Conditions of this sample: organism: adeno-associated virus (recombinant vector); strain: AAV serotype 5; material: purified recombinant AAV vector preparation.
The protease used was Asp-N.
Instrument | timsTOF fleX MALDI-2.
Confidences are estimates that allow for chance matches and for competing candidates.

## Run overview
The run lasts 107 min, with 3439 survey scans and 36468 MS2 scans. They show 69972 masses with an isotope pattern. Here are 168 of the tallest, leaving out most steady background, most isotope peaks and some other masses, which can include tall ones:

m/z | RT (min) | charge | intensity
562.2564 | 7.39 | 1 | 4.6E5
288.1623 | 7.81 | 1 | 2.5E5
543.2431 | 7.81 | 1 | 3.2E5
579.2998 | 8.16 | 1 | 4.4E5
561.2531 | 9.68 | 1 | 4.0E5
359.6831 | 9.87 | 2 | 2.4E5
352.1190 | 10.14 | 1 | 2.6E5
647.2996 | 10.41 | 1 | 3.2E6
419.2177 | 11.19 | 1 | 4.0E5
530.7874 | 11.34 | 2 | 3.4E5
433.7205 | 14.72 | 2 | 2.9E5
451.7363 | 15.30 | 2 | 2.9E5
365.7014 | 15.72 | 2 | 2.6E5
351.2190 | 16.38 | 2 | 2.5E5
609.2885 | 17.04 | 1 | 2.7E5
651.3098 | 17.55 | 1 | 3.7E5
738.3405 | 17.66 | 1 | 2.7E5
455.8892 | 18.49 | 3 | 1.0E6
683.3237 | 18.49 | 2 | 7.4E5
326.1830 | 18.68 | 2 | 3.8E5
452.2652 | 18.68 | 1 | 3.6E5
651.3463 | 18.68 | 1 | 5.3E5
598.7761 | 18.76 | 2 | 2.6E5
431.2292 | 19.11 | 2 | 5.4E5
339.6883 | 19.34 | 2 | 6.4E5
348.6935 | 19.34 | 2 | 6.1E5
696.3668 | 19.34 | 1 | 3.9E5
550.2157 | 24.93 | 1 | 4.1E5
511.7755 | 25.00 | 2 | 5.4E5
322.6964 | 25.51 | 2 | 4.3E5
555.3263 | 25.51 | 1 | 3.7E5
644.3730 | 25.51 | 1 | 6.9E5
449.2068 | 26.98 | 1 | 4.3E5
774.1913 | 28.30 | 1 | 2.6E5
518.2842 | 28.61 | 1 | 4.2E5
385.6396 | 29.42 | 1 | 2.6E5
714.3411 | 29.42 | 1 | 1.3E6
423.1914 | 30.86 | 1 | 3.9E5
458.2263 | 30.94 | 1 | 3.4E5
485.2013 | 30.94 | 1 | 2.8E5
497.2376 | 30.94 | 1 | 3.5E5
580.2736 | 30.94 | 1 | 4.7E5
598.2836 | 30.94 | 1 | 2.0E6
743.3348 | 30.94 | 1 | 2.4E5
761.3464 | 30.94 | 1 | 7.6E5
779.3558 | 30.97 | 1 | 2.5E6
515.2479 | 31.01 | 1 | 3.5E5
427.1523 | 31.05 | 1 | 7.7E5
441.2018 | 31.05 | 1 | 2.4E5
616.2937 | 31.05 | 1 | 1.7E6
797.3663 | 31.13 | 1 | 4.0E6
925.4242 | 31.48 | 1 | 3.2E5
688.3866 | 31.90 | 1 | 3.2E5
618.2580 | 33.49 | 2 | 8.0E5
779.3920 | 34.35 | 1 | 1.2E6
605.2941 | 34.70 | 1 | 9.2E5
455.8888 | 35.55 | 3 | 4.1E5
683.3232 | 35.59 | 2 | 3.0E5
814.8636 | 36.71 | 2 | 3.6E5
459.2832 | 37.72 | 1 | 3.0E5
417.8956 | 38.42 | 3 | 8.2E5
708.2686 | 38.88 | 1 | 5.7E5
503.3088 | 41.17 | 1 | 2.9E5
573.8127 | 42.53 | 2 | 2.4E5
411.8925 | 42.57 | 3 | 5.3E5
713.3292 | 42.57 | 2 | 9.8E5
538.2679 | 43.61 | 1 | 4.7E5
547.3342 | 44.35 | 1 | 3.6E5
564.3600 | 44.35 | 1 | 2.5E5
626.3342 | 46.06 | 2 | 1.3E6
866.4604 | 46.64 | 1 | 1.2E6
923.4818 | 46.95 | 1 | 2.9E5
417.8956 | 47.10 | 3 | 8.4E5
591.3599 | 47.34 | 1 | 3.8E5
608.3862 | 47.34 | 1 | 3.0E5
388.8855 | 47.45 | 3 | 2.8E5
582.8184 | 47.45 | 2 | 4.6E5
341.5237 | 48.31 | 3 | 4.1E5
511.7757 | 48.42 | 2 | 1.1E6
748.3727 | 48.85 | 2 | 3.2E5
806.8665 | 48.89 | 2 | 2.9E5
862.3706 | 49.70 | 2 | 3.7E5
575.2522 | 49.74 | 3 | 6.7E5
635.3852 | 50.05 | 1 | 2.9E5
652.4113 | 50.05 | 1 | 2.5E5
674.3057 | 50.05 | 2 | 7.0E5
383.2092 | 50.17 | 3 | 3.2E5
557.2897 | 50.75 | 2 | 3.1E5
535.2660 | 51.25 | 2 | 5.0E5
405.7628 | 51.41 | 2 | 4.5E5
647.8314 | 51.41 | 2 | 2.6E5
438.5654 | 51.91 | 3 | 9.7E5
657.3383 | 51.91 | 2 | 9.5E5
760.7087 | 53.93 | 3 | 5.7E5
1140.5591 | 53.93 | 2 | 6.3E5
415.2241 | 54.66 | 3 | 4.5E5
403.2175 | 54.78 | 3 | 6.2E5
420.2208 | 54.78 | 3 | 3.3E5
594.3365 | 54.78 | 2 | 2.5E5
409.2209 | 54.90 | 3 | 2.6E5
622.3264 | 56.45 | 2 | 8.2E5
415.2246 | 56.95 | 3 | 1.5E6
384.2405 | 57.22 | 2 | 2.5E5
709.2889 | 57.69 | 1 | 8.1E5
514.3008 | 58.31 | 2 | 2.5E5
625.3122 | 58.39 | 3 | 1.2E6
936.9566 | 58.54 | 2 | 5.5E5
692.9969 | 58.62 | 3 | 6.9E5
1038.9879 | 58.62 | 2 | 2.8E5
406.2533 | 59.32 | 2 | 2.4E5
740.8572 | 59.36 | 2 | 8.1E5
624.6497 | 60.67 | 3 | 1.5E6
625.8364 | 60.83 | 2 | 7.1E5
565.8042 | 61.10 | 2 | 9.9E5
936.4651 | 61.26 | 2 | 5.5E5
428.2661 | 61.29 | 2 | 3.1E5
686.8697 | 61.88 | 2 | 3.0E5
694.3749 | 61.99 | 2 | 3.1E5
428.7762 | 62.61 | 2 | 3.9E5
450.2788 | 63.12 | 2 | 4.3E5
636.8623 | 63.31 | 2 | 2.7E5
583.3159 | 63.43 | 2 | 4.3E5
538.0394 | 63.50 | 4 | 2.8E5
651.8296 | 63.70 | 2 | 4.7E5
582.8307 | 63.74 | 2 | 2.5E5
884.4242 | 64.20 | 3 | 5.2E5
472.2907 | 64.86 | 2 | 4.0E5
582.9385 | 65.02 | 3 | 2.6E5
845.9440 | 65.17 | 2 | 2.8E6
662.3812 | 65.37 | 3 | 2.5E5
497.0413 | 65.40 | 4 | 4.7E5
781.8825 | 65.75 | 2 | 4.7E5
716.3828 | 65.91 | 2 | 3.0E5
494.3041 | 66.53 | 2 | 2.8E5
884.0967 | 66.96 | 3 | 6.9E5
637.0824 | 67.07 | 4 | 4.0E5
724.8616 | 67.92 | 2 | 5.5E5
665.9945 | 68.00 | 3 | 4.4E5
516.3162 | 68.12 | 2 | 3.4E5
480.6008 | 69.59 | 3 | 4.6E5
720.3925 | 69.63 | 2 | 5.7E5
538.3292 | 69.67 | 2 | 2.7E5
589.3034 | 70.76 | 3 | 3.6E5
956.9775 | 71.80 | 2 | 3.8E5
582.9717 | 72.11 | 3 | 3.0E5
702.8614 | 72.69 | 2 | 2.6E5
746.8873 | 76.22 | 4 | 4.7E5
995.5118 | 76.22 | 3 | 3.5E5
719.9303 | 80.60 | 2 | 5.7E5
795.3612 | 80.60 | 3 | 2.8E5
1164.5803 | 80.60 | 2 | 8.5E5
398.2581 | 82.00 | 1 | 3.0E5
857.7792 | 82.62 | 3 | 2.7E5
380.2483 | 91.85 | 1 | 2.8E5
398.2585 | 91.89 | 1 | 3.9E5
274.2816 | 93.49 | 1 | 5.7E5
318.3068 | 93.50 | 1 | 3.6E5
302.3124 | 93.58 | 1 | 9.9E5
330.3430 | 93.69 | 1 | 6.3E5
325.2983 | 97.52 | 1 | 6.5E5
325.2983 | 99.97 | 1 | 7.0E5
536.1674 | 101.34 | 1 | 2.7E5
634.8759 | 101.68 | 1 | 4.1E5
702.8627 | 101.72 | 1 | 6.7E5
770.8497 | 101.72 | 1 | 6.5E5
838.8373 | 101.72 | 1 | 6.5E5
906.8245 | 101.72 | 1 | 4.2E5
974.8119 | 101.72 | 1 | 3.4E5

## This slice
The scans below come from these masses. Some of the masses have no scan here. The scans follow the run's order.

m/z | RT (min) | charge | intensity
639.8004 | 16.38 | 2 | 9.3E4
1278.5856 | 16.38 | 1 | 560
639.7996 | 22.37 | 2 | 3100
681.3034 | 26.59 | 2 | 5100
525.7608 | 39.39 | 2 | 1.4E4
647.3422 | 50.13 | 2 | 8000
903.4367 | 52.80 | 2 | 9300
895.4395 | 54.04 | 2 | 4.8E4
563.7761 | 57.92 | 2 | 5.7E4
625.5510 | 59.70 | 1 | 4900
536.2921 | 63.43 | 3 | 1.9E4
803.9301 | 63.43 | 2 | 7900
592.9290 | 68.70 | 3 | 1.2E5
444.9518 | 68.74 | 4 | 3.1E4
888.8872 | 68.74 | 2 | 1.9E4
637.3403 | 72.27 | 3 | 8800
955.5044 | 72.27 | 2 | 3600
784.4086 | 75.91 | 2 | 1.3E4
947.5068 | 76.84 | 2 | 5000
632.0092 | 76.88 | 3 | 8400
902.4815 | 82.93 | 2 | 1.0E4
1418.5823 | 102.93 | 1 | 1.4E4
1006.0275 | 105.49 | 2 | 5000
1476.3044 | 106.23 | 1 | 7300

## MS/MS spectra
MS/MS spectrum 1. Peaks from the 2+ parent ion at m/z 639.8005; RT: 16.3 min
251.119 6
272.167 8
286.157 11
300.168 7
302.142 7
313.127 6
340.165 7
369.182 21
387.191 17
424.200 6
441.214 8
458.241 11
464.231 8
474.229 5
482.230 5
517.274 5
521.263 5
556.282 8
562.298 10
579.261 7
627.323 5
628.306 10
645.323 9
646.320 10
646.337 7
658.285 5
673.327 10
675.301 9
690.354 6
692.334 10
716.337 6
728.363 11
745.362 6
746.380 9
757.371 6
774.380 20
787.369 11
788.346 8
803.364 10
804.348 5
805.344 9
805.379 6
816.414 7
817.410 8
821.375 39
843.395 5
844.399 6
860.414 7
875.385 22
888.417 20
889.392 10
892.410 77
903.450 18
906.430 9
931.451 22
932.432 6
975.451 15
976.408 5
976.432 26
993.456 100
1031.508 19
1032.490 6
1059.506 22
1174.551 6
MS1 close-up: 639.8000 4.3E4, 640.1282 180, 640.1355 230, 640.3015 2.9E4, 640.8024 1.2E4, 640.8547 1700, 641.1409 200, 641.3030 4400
Top hit: DGLTAERTSQNS (99%)
Peaks accounted for:
b4-H2O 369.18
b4 387.19
ERTS internal 474.23
y6-NH3 675.30
y6 692.33
y7-H2O 803.36
y7-NH3 804.35
y7 821.38
b8 844.40
y8-NH3 875.39
y8 892.41
a9 903.45
b9 931.45
y9-H2O 975.45
y9-NH3 976.43
y9 993.46
a10 1031.51
b10 1059.51

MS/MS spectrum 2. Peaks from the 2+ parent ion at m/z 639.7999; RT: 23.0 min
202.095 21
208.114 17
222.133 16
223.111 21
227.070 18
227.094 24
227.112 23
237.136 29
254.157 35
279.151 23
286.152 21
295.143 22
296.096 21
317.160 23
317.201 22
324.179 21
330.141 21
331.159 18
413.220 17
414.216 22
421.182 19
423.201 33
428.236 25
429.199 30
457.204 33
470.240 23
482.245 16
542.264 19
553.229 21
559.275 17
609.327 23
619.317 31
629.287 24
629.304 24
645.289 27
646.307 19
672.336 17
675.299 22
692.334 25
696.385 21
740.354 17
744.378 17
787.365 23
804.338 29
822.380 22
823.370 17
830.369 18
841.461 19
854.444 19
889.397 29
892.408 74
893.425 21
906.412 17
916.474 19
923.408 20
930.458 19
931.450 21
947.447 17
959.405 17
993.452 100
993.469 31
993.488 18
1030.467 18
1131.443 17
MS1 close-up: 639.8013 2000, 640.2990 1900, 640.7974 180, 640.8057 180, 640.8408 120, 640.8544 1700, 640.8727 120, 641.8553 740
The same precursor as scan 1, but 7 min later. Shared peaks include that scan's b9, y6, y8 and y9.
Top hit: DGLTAERTSQNS (90%)
Peaks accounted for:
y3-H2O 330.14
y6-NH3 675.30
y6 692.33
y7-NH3 804.34
y8 892.41
b9 931.45
y9 993.45

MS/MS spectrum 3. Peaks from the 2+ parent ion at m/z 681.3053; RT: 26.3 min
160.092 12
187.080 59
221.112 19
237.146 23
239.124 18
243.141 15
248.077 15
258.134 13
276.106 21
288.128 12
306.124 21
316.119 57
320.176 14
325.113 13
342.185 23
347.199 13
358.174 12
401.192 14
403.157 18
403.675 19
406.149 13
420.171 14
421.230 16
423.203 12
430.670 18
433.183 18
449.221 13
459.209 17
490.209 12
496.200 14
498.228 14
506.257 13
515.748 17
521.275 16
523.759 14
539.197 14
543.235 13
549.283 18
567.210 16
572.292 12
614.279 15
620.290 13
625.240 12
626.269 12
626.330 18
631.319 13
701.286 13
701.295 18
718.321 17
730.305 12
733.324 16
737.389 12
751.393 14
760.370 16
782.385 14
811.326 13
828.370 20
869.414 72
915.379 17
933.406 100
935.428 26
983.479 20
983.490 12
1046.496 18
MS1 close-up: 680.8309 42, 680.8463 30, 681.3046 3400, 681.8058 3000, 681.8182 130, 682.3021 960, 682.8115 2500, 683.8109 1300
Top hit: DAELSQM[Oxidation]QTHVS (35%); else DAELSQMQTH[Oxidation]VS (15%)
Peaks accounted for, taking the likeliest candidate:
b3 316.12
b5-H2O 498.23
y9++ 523.76
b6-H2O 626.27
y6-NH3 701.30
y6 718.32
y7-CH4SO 782.39
y7-H2O 828.37
y8-CH4SO 869.41
y8 933.41
y9 1046.50

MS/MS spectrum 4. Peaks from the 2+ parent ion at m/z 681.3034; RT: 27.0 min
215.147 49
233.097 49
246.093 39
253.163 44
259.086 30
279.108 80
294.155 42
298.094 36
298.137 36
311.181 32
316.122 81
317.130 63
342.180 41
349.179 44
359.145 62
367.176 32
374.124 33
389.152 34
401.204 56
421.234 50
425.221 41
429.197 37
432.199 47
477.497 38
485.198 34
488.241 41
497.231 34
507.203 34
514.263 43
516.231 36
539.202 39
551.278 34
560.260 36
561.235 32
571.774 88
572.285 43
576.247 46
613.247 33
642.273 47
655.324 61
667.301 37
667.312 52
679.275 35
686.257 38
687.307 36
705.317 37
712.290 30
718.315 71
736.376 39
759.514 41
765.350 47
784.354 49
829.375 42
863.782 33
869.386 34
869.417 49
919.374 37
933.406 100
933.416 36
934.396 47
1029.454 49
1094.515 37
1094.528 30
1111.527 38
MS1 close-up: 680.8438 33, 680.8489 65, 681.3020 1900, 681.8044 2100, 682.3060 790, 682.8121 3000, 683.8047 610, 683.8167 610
Top hit: DAELSQM[Oxidation]QTHVS (40%)
Peaks accounted for:
y3 342.18
a4 401.20
y4-H2O 425.22
b4 429.20
b5 516.23
y6 718.32
b8 919.37
y8 933.41
y9-NH3 1029.45

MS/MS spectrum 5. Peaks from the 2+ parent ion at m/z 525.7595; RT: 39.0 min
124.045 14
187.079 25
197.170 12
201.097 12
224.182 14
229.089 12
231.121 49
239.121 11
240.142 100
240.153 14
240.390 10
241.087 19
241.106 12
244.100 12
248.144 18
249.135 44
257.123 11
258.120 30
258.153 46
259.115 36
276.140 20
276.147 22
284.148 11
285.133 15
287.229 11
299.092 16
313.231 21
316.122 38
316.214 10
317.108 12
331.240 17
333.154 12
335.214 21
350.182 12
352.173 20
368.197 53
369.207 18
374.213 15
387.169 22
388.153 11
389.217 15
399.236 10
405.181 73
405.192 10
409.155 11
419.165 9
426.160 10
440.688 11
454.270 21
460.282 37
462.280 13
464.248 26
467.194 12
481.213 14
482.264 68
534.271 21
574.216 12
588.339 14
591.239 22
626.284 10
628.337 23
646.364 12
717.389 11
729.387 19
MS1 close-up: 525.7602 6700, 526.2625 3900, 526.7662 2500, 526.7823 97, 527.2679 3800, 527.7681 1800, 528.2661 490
Top hit: DAEFQEKLA (90%)
Peaks accounted for:
y3 331.24
y4 460.28
b5-NH3 574.22
y5 588.34
b5 591.24
y6-H2O 717.39

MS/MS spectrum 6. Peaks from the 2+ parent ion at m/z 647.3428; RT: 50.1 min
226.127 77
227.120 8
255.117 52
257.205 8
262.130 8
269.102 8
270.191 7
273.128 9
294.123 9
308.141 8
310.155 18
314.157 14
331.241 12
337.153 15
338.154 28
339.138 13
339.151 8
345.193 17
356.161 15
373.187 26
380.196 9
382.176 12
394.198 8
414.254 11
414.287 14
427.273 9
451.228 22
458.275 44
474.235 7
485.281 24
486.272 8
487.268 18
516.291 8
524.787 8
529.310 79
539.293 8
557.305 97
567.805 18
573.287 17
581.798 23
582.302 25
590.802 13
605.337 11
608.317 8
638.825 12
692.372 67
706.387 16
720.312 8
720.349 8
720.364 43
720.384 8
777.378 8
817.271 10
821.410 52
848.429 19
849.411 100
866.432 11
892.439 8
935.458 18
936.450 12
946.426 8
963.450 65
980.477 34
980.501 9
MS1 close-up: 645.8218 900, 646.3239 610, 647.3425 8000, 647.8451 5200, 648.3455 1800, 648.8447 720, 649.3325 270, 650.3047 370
Top hit: DRTIAYENKAL (99%)
Peaks accounted for:
y3 331.24
a3 345.19
b3-NH3 356.16
b3 373.19
a4 458.28
b4 486.27
a5 529.31
b5-H2O 539.29
b5 557.31
b10-NH3++ 573.29
b10++ 581.80
b10++ isotope 582.30
parent-NH3++ 638.83
a6 692.37
y6-NH3 720.35
b6 720.36
b7 849.41
a8 935.46
b8-NH3 946.43
b8 963.45

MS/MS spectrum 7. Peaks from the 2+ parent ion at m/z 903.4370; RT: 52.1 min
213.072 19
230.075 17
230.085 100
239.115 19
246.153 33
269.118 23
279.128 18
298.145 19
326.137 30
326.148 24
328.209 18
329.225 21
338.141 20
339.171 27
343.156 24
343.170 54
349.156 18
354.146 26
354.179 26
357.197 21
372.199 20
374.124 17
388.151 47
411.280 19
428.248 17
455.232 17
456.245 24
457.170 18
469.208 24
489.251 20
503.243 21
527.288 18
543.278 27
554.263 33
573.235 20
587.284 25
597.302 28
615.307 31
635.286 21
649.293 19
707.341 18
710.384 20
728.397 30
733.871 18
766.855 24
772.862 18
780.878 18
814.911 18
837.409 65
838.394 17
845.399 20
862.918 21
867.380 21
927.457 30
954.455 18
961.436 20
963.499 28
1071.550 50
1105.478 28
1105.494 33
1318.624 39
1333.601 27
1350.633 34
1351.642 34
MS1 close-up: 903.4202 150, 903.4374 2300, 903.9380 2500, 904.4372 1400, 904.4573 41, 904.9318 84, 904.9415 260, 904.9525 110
Top hit: DGGLLSGNEKVTM[Oxidation]QNLN (99%)
Peaks accounted for:
b3 230.08
b4 343.16
a5 428.25
b5 456.25
b6 543.28
y5 635.29
b15++ 780.88
b16++ 837.41
b10-NH3 954.46
y8 963.50
b13 1318.62
y12-NH3 1333.60
y12 1350.63
y12 isotope 1351.64

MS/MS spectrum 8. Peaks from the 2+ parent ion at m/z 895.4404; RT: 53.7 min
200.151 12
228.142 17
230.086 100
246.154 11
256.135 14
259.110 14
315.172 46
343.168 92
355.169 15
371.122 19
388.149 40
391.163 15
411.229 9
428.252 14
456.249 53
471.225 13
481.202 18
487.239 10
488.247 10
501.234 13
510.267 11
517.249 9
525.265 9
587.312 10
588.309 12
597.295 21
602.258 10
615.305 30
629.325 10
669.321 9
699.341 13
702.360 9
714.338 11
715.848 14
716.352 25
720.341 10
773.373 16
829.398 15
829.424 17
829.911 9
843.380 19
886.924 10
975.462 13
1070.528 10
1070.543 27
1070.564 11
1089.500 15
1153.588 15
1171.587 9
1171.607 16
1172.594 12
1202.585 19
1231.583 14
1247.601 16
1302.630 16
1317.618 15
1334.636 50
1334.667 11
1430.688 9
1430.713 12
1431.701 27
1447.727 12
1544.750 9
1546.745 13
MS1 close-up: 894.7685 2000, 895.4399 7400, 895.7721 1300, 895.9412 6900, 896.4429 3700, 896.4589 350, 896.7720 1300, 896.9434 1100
Compared with scan 7, this peptide measures about 15.99 Da lighter. The peaks in common include scan 7's b5. Shifted by that mass, divided by the ion's charge: scan 7's b13 to 1302.63, b16++ to 829.42, y12 to 1334.64.
Top hit: DGGLLSGNEKVTMQNLN (99%)
Peaks accounted for:
b4 343.17
a5 428.25
b5 456.25
y4-NH3 471.23
y4 488.25
b6-H2O 525.27
y5-NH3 602.26
y11-H2O++ 615.31
b8 714.34
b14++ 715.85
y6 720.34
b16++ 829.42
b9 843.38
parent-NH3++ 886.92
b11 1070.54
b12-H2O 1153.59
b12 1171.59
y10-H2O 1172.59
y11 1247.60
b13 1302.63
y12-NH3 1317.62
y12 1334.64
b14 1430.69
y13 1447.73
b15 1544.75

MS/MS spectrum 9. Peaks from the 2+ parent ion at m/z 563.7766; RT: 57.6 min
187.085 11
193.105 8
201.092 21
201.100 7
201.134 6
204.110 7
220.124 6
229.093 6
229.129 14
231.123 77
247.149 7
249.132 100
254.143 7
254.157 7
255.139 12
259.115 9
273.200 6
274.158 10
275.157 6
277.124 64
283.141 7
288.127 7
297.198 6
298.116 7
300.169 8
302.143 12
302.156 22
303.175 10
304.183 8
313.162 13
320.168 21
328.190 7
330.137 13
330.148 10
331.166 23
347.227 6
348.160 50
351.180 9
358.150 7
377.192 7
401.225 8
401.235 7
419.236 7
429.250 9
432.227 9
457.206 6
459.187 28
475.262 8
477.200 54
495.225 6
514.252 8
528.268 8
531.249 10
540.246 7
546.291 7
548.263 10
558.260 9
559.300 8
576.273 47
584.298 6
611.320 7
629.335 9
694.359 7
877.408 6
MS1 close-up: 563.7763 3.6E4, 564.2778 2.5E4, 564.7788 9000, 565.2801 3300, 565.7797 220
Top hit: EFAEVVFTAN (40%)
Peaks accounted for:
b2 277.12
b3-H2O 330.15
b3 348.16
b4-H2O 459.19
b4 477.20
b5-H2O 558.26
b5 576.27

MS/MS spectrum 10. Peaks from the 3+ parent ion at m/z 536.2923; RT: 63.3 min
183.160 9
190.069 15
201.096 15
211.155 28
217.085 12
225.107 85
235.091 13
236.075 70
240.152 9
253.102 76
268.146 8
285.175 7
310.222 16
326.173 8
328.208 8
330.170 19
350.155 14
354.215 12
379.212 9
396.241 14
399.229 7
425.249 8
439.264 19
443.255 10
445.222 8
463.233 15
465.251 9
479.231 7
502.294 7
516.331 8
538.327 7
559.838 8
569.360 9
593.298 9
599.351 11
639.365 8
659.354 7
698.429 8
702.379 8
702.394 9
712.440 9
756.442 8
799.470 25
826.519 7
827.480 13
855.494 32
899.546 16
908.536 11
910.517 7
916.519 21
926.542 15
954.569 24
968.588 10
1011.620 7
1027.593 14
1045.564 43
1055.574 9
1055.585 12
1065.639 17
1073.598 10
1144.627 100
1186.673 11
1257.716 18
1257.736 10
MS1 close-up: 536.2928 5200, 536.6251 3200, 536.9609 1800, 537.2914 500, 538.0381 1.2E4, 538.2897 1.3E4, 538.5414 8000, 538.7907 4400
Top hit: DHPIVETLRQKAEA (90%)
Peaks accounted for:
y7-H2O++ 399.23
b4-H2O 445.22
b4 463.23
b11++ 659.35
y6 702.39
y8 916.52
y9 1045.56
y10 1144.63
y11 1257.72

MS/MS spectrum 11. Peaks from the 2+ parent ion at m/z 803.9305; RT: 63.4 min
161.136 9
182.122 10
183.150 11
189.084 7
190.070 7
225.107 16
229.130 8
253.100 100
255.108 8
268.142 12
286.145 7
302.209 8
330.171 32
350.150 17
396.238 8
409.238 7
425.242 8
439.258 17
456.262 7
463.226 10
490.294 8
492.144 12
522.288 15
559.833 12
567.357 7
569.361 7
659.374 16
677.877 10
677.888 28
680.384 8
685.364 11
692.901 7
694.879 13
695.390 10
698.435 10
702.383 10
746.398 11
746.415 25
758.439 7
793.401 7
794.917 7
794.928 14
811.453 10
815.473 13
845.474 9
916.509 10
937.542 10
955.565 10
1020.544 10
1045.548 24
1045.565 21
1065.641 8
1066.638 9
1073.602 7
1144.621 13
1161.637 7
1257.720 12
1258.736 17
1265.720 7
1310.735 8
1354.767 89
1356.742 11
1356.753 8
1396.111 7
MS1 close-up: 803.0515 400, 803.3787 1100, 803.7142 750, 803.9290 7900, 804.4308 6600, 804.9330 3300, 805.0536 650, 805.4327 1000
Same neutral mass as scan 10, in a different charge state and at about the same time. Recurring here: scan 10's b4, y6, y8, y9, y10 and y11.
Top hit: DHPIVETLRQKAEA (99%)
Peaks accounted for:
b3 350.15
b4 463.23
b9-H2O++ 522.29
b11++ 659.37
y12++ 677.89
y6-NH3 685.36
b12++ 694.88
y6 702.38
y13++ 746.42
parent-H2O++ 794.93
y7 815.47
y8 916.51
y9 1045.57
y10 1144.62
y11 1257.72
y12 1354.77

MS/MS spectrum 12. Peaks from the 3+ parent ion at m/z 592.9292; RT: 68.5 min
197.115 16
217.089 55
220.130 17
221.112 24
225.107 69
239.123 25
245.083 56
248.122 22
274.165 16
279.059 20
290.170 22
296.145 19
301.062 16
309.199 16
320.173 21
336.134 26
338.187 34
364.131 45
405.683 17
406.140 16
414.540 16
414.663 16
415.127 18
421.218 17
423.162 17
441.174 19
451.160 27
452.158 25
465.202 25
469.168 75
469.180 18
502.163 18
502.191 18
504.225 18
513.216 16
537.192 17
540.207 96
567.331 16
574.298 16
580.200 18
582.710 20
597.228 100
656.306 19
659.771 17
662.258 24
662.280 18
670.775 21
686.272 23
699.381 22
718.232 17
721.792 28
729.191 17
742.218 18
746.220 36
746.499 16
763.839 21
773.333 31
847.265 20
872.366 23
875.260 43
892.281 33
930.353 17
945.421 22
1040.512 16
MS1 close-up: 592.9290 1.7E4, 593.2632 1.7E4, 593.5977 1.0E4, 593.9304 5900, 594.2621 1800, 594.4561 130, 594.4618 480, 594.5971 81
Top hit: DESHAGC[+45.9877]EKSLHTLFG (90%)
Peaks accounted for:
a4 441.17
b4-H2O 451.16
b4 469.17
b9++ 502.19
b10-NH3++ 537.19
b5 540.21
y5 574.30
b6 597.23
b12-NH3++ 662.26
b12++ 670.78
a7 718.23
b7 746.22
b8 875.26

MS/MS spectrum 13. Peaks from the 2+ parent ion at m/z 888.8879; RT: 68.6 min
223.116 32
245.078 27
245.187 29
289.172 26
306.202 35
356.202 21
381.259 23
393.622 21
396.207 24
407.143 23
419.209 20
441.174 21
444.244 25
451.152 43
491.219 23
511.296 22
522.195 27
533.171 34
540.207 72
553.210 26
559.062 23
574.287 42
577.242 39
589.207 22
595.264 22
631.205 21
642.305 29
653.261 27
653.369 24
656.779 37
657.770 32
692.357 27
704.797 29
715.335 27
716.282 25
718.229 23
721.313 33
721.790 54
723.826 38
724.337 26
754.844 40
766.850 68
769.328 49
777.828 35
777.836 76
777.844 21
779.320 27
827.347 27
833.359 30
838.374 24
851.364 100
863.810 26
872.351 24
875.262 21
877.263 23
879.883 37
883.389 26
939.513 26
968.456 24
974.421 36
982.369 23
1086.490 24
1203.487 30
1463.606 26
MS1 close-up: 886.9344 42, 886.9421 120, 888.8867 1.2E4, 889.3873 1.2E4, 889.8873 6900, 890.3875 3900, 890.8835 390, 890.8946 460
Same neutral mass as scan 12, in a different charge state and at about the same time. Shared peaks include scan 12's b5, b8 and y5.
Top hit: DESHAGC[+45.9877]EKSLHTLFG (90%)
Peaks accounted for:
b2 245.08
C[+45.9877]EK internal 407.14
b4-H2O 451.15
b5-H2O 522.20
b5 540.21
y5 574.29
y14++ 766.85
b14-NH3++ 769.33
b14++ 777.84
b15++ 851.36
b8 875.26
parent-H2O++ 879.88
b11 1203.49

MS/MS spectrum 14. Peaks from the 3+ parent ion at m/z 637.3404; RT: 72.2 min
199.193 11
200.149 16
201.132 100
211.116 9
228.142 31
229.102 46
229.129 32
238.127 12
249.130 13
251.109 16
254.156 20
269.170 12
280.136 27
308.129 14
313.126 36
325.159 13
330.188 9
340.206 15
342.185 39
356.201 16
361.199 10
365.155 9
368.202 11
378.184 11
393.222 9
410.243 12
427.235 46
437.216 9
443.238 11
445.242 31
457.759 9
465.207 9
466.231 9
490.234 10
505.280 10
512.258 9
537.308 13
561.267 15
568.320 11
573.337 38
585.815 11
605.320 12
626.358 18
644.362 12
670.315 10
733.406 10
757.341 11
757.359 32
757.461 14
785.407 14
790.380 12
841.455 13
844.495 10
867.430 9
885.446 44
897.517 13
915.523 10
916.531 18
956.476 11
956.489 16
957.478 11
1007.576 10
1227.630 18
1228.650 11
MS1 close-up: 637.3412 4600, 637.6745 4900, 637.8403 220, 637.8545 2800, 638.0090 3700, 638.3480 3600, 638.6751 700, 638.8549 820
Top hit: DLINNLGTIAKSGTKAFM[Oxidation] (99%)
Peaks accounted for:
y2 313.13
y4 512.26
b11-H2O++ 568.32
y11++ 585.82
y12-H2O++ 605.32
y6 670.32
y7 757.36
b8 841.46
y8-H2O 867.43
y8 885.45
y9 956.49
y12 1227.63

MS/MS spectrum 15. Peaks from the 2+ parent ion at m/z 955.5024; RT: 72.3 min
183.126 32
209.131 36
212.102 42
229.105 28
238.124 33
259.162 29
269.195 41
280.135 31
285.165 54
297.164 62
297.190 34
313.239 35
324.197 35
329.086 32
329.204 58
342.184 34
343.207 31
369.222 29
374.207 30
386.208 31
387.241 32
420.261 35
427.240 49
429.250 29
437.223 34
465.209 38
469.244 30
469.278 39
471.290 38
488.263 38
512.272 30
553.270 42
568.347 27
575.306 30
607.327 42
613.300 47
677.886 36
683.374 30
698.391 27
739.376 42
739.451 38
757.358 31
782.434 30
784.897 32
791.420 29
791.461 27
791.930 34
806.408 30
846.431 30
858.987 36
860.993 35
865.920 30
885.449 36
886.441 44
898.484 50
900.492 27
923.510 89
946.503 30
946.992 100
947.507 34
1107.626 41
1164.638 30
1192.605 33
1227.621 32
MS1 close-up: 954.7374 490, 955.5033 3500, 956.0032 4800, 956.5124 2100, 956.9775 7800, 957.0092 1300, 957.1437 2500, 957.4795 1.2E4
Top hit: unknown

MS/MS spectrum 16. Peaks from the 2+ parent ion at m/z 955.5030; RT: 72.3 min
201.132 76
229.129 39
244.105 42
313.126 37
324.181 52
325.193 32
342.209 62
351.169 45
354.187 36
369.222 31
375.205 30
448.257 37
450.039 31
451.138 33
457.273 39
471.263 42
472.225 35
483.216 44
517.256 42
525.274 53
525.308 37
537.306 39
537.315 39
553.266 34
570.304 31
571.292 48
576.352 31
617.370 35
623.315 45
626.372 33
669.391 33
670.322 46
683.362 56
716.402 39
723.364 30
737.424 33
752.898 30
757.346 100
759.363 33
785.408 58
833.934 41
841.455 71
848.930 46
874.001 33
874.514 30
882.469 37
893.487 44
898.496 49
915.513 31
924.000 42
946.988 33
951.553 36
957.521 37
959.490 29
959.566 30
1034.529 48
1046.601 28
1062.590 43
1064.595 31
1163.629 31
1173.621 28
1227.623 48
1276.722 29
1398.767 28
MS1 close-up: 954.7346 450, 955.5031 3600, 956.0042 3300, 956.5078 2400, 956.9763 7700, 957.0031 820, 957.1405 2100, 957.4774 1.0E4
Top hit: DLINNLGTIAKSGTKAFM[Oxidation] (40%)
Peaks accounted for:
y2 313.13
y4-CH4SO 448.26
b5-NH3 553.27
y6 670.32
b6 683.36
b7-NH3 723.36
y7 757.35
b8 841.46
parent-NH3++ 946.99
y12 1227.62
y13-CH4SO 1276.72
b14 1398.77

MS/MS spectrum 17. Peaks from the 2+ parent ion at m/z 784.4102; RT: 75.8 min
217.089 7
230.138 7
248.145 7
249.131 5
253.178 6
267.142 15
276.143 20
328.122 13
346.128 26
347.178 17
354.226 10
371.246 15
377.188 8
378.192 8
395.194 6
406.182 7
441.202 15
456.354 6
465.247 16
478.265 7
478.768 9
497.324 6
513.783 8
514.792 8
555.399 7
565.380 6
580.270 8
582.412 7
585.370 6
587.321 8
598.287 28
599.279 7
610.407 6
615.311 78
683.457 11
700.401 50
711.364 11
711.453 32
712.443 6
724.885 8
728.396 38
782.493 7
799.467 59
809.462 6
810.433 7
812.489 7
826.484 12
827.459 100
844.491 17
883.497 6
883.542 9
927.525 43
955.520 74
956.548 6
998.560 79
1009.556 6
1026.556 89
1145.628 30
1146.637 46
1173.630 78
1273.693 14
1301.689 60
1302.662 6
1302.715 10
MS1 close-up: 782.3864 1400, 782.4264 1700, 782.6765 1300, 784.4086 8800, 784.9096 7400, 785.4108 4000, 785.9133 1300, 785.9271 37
Top hit: DETLRLVQAFQFT (99%)
Peaks accounted for:
b3 346.13
y3-H2O 377.19
y3 395.19
b4-H2O 441.20
b8++ 478.27
RLVQ internal 497.32
b9++ 513.78
b10++ 587.32
b5-NH3 598.29
b5 615.31
a6 700.40
b6-NH3 711.36
b12++ 724.89
b6 728.40
a7 799.47
b7-H2O 809.46
b7-NH3 810.43
b7 827.46
a8 927.53
b8 955.52
a9 998.56
b9 1026.56
a10 1145.63
b10 1173.63
a11 1273.69
b11 1301.69

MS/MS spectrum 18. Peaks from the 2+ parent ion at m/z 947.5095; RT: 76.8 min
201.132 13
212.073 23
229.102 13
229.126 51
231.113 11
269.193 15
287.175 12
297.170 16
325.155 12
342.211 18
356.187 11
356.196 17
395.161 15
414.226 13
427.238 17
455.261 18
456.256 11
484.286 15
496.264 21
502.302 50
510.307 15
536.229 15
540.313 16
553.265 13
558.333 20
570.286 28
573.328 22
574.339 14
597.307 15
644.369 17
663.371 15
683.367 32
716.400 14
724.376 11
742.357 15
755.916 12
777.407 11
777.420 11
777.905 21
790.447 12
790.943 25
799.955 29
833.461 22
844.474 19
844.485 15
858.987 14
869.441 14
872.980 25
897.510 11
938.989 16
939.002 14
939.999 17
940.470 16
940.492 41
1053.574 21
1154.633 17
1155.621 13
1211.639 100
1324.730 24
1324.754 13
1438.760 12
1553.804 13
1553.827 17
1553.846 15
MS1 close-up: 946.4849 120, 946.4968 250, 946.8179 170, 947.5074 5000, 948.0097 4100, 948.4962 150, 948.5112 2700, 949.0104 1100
Against scan 14, the neutral mass is about 15.99 Da lighter. Shifted by that mass: scan 14's y4 to 496.26, y8 to 869.44, y9 to 940.49, y12 to 1211.64.
Top hit: DLINNLGTIAKSGTKAFM (99%)
Peaks accounted for:
LINN internal 455.26
y4 496.26
b5-NH3 553.27
b5 570.29
y5 597.31
b6 683.37
b16-H2O++ 790.45
b16-NH3++ 790.94
y16++ 833.46
y8 869.44
b17++ 872.98
parent-NH3++ 939.00
y9 940.49
y10 1053.57
y11 1154.63
y12 1211.64
y13 1324.73
y14 1438.76

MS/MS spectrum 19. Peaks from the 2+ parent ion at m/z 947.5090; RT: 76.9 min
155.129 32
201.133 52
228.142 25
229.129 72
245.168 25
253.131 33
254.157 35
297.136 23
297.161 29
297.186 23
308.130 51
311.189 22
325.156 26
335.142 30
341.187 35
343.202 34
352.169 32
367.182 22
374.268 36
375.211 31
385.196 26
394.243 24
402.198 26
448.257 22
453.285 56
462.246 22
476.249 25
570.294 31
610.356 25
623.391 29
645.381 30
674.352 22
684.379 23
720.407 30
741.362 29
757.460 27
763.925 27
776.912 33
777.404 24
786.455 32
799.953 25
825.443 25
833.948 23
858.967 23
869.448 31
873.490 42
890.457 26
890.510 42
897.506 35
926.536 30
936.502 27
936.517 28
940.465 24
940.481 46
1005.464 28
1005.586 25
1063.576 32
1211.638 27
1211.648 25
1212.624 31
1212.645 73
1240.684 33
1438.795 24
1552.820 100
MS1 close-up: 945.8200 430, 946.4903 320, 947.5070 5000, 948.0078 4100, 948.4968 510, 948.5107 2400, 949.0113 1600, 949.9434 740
Same precursor as scan 18 and at about the same time. The peaks in common include scan 18's b5, y8, y9 and y12.
Top hit: DLINNLGTIAKSGTKAFM (99%)
Peaks accounted for:
b5 570.29
y7 741.36
b15++ 763.93
y15++ 776.91
y8 869.45
b9-H2O 936.52
y9 940.48
y12 1211.65
b12 1240.68
y14 1438.80
y15 1552.82

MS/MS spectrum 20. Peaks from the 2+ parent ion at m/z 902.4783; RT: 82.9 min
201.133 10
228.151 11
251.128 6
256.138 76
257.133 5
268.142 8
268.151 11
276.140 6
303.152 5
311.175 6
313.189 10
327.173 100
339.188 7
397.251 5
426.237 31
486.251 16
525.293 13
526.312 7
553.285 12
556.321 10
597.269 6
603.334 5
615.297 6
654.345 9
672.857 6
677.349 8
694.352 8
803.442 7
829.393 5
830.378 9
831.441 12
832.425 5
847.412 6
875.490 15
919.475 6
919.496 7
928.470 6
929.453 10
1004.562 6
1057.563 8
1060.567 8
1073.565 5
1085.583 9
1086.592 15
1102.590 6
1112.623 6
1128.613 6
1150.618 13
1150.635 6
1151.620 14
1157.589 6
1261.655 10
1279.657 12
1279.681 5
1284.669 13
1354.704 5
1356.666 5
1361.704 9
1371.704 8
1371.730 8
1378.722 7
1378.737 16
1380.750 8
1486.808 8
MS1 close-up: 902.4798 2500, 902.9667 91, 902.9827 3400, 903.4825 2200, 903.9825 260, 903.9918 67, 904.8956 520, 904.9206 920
Top hit: [Acetyl]-AAAAVVEFQRAQSLLST (90%)
Peaks accounted for:
AAAV internal 313.19
b5 426.24
b6 525.29
b7 654.35
b13-H2O++ 677.35
y8 875.49
b10 1085.58
y10 1150.62
y10 isotope 1151.62
y11-H2O 1261.66
y11 1279.66
b12 1284.67
y12-NH3 1361.70
b13 1371.70
y12 1378.74

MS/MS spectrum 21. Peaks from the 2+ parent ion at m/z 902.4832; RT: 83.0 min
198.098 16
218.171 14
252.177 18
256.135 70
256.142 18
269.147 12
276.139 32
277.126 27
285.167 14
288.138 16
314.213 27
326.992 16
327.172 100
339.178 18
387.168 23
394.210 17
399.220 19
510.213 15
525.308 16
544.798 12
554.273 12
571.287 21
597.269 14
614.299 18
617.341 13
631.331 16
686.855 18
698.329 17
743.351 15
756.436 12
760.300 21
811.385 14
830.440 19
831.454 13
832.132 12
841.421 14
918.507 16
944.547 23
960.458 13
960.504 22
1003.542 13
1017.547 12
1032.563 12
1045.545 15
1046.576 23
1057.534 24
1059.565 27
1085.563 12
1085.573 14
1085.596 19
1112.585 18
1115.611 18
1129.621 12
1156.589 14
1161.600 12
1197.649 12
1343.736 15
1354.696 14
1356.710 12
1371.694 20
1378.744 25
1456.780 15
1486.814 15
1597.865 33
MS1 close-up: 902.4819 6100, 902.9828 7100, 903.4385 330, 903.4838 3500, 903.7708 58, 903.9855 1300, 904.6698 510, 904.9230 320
The same precursor as scan 20 and at about the same time. Recurring here: scan 20's b10, b13 and y12.
Top hit: [Acetyl]-AAAAVVEFQRAQSLLST (99%)
Peaks accounted for:
b4 327.17
AVVE internal 399.22
b6 525.31
y6-NH3 631.33
y9 1003.54
b10 1085.57
b11 1156.59
b13-NH3 1354.70
b13 1371.69
y12 1378.74
b15 1597.87

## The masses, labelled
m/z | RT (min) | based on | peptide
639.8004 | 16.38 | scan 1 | DGLTAERTSQNS
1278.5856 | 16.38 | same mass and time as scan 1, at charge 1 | DGLTAERTSQNS
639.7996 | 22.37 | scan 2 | DGLTAERTSQNS
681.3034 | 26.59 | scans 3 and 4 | DAELSQM[Oxidation]QTHVS (only a guess)
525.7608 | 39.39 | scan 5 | DAEFQEKLA
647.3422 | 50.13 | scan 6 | DRTIAYENKAL
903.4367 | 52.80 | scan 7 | DGGLLSGNEKVTM[Oxidation]QNLN
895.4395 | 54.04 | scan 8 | DGGLLSGNEKVTMQNLN
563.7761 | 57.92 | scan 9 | EFAEVVFTAN (only a guess)
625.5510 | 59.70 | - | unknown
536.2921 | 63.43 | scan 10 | DHPIVETLRQKAEA
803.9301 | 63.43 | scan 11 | DHPIVETLRQKAEA
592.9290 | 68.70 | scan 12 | DESHAGC[+45.9877]EKSLHTLFG
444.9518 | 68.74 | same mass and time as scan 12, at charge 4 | DESHAGC[+45.9877]EKSLHTLFG
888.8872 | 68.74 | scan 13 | DESHAGC[+45.9877]EKSLHTLFG
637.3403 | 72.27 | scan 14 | DLINNLGTIAKSGTKAFM[Oxidation]
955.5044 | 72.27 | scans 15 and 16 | DLINNLGTIAKSGTKAFM[Oxidation] (only a guess)
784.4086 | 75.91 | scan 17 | DETLRLVQAFQFT
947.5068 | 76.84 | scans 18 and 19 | DLINNLGTIAKSGTKAFM
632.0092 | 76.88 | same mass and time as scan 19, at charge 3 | DLINNLGTIAKSGTKAFM
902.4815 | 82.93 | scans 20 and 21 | [Acetyl]-AAAAVVEFQRAQSLLST
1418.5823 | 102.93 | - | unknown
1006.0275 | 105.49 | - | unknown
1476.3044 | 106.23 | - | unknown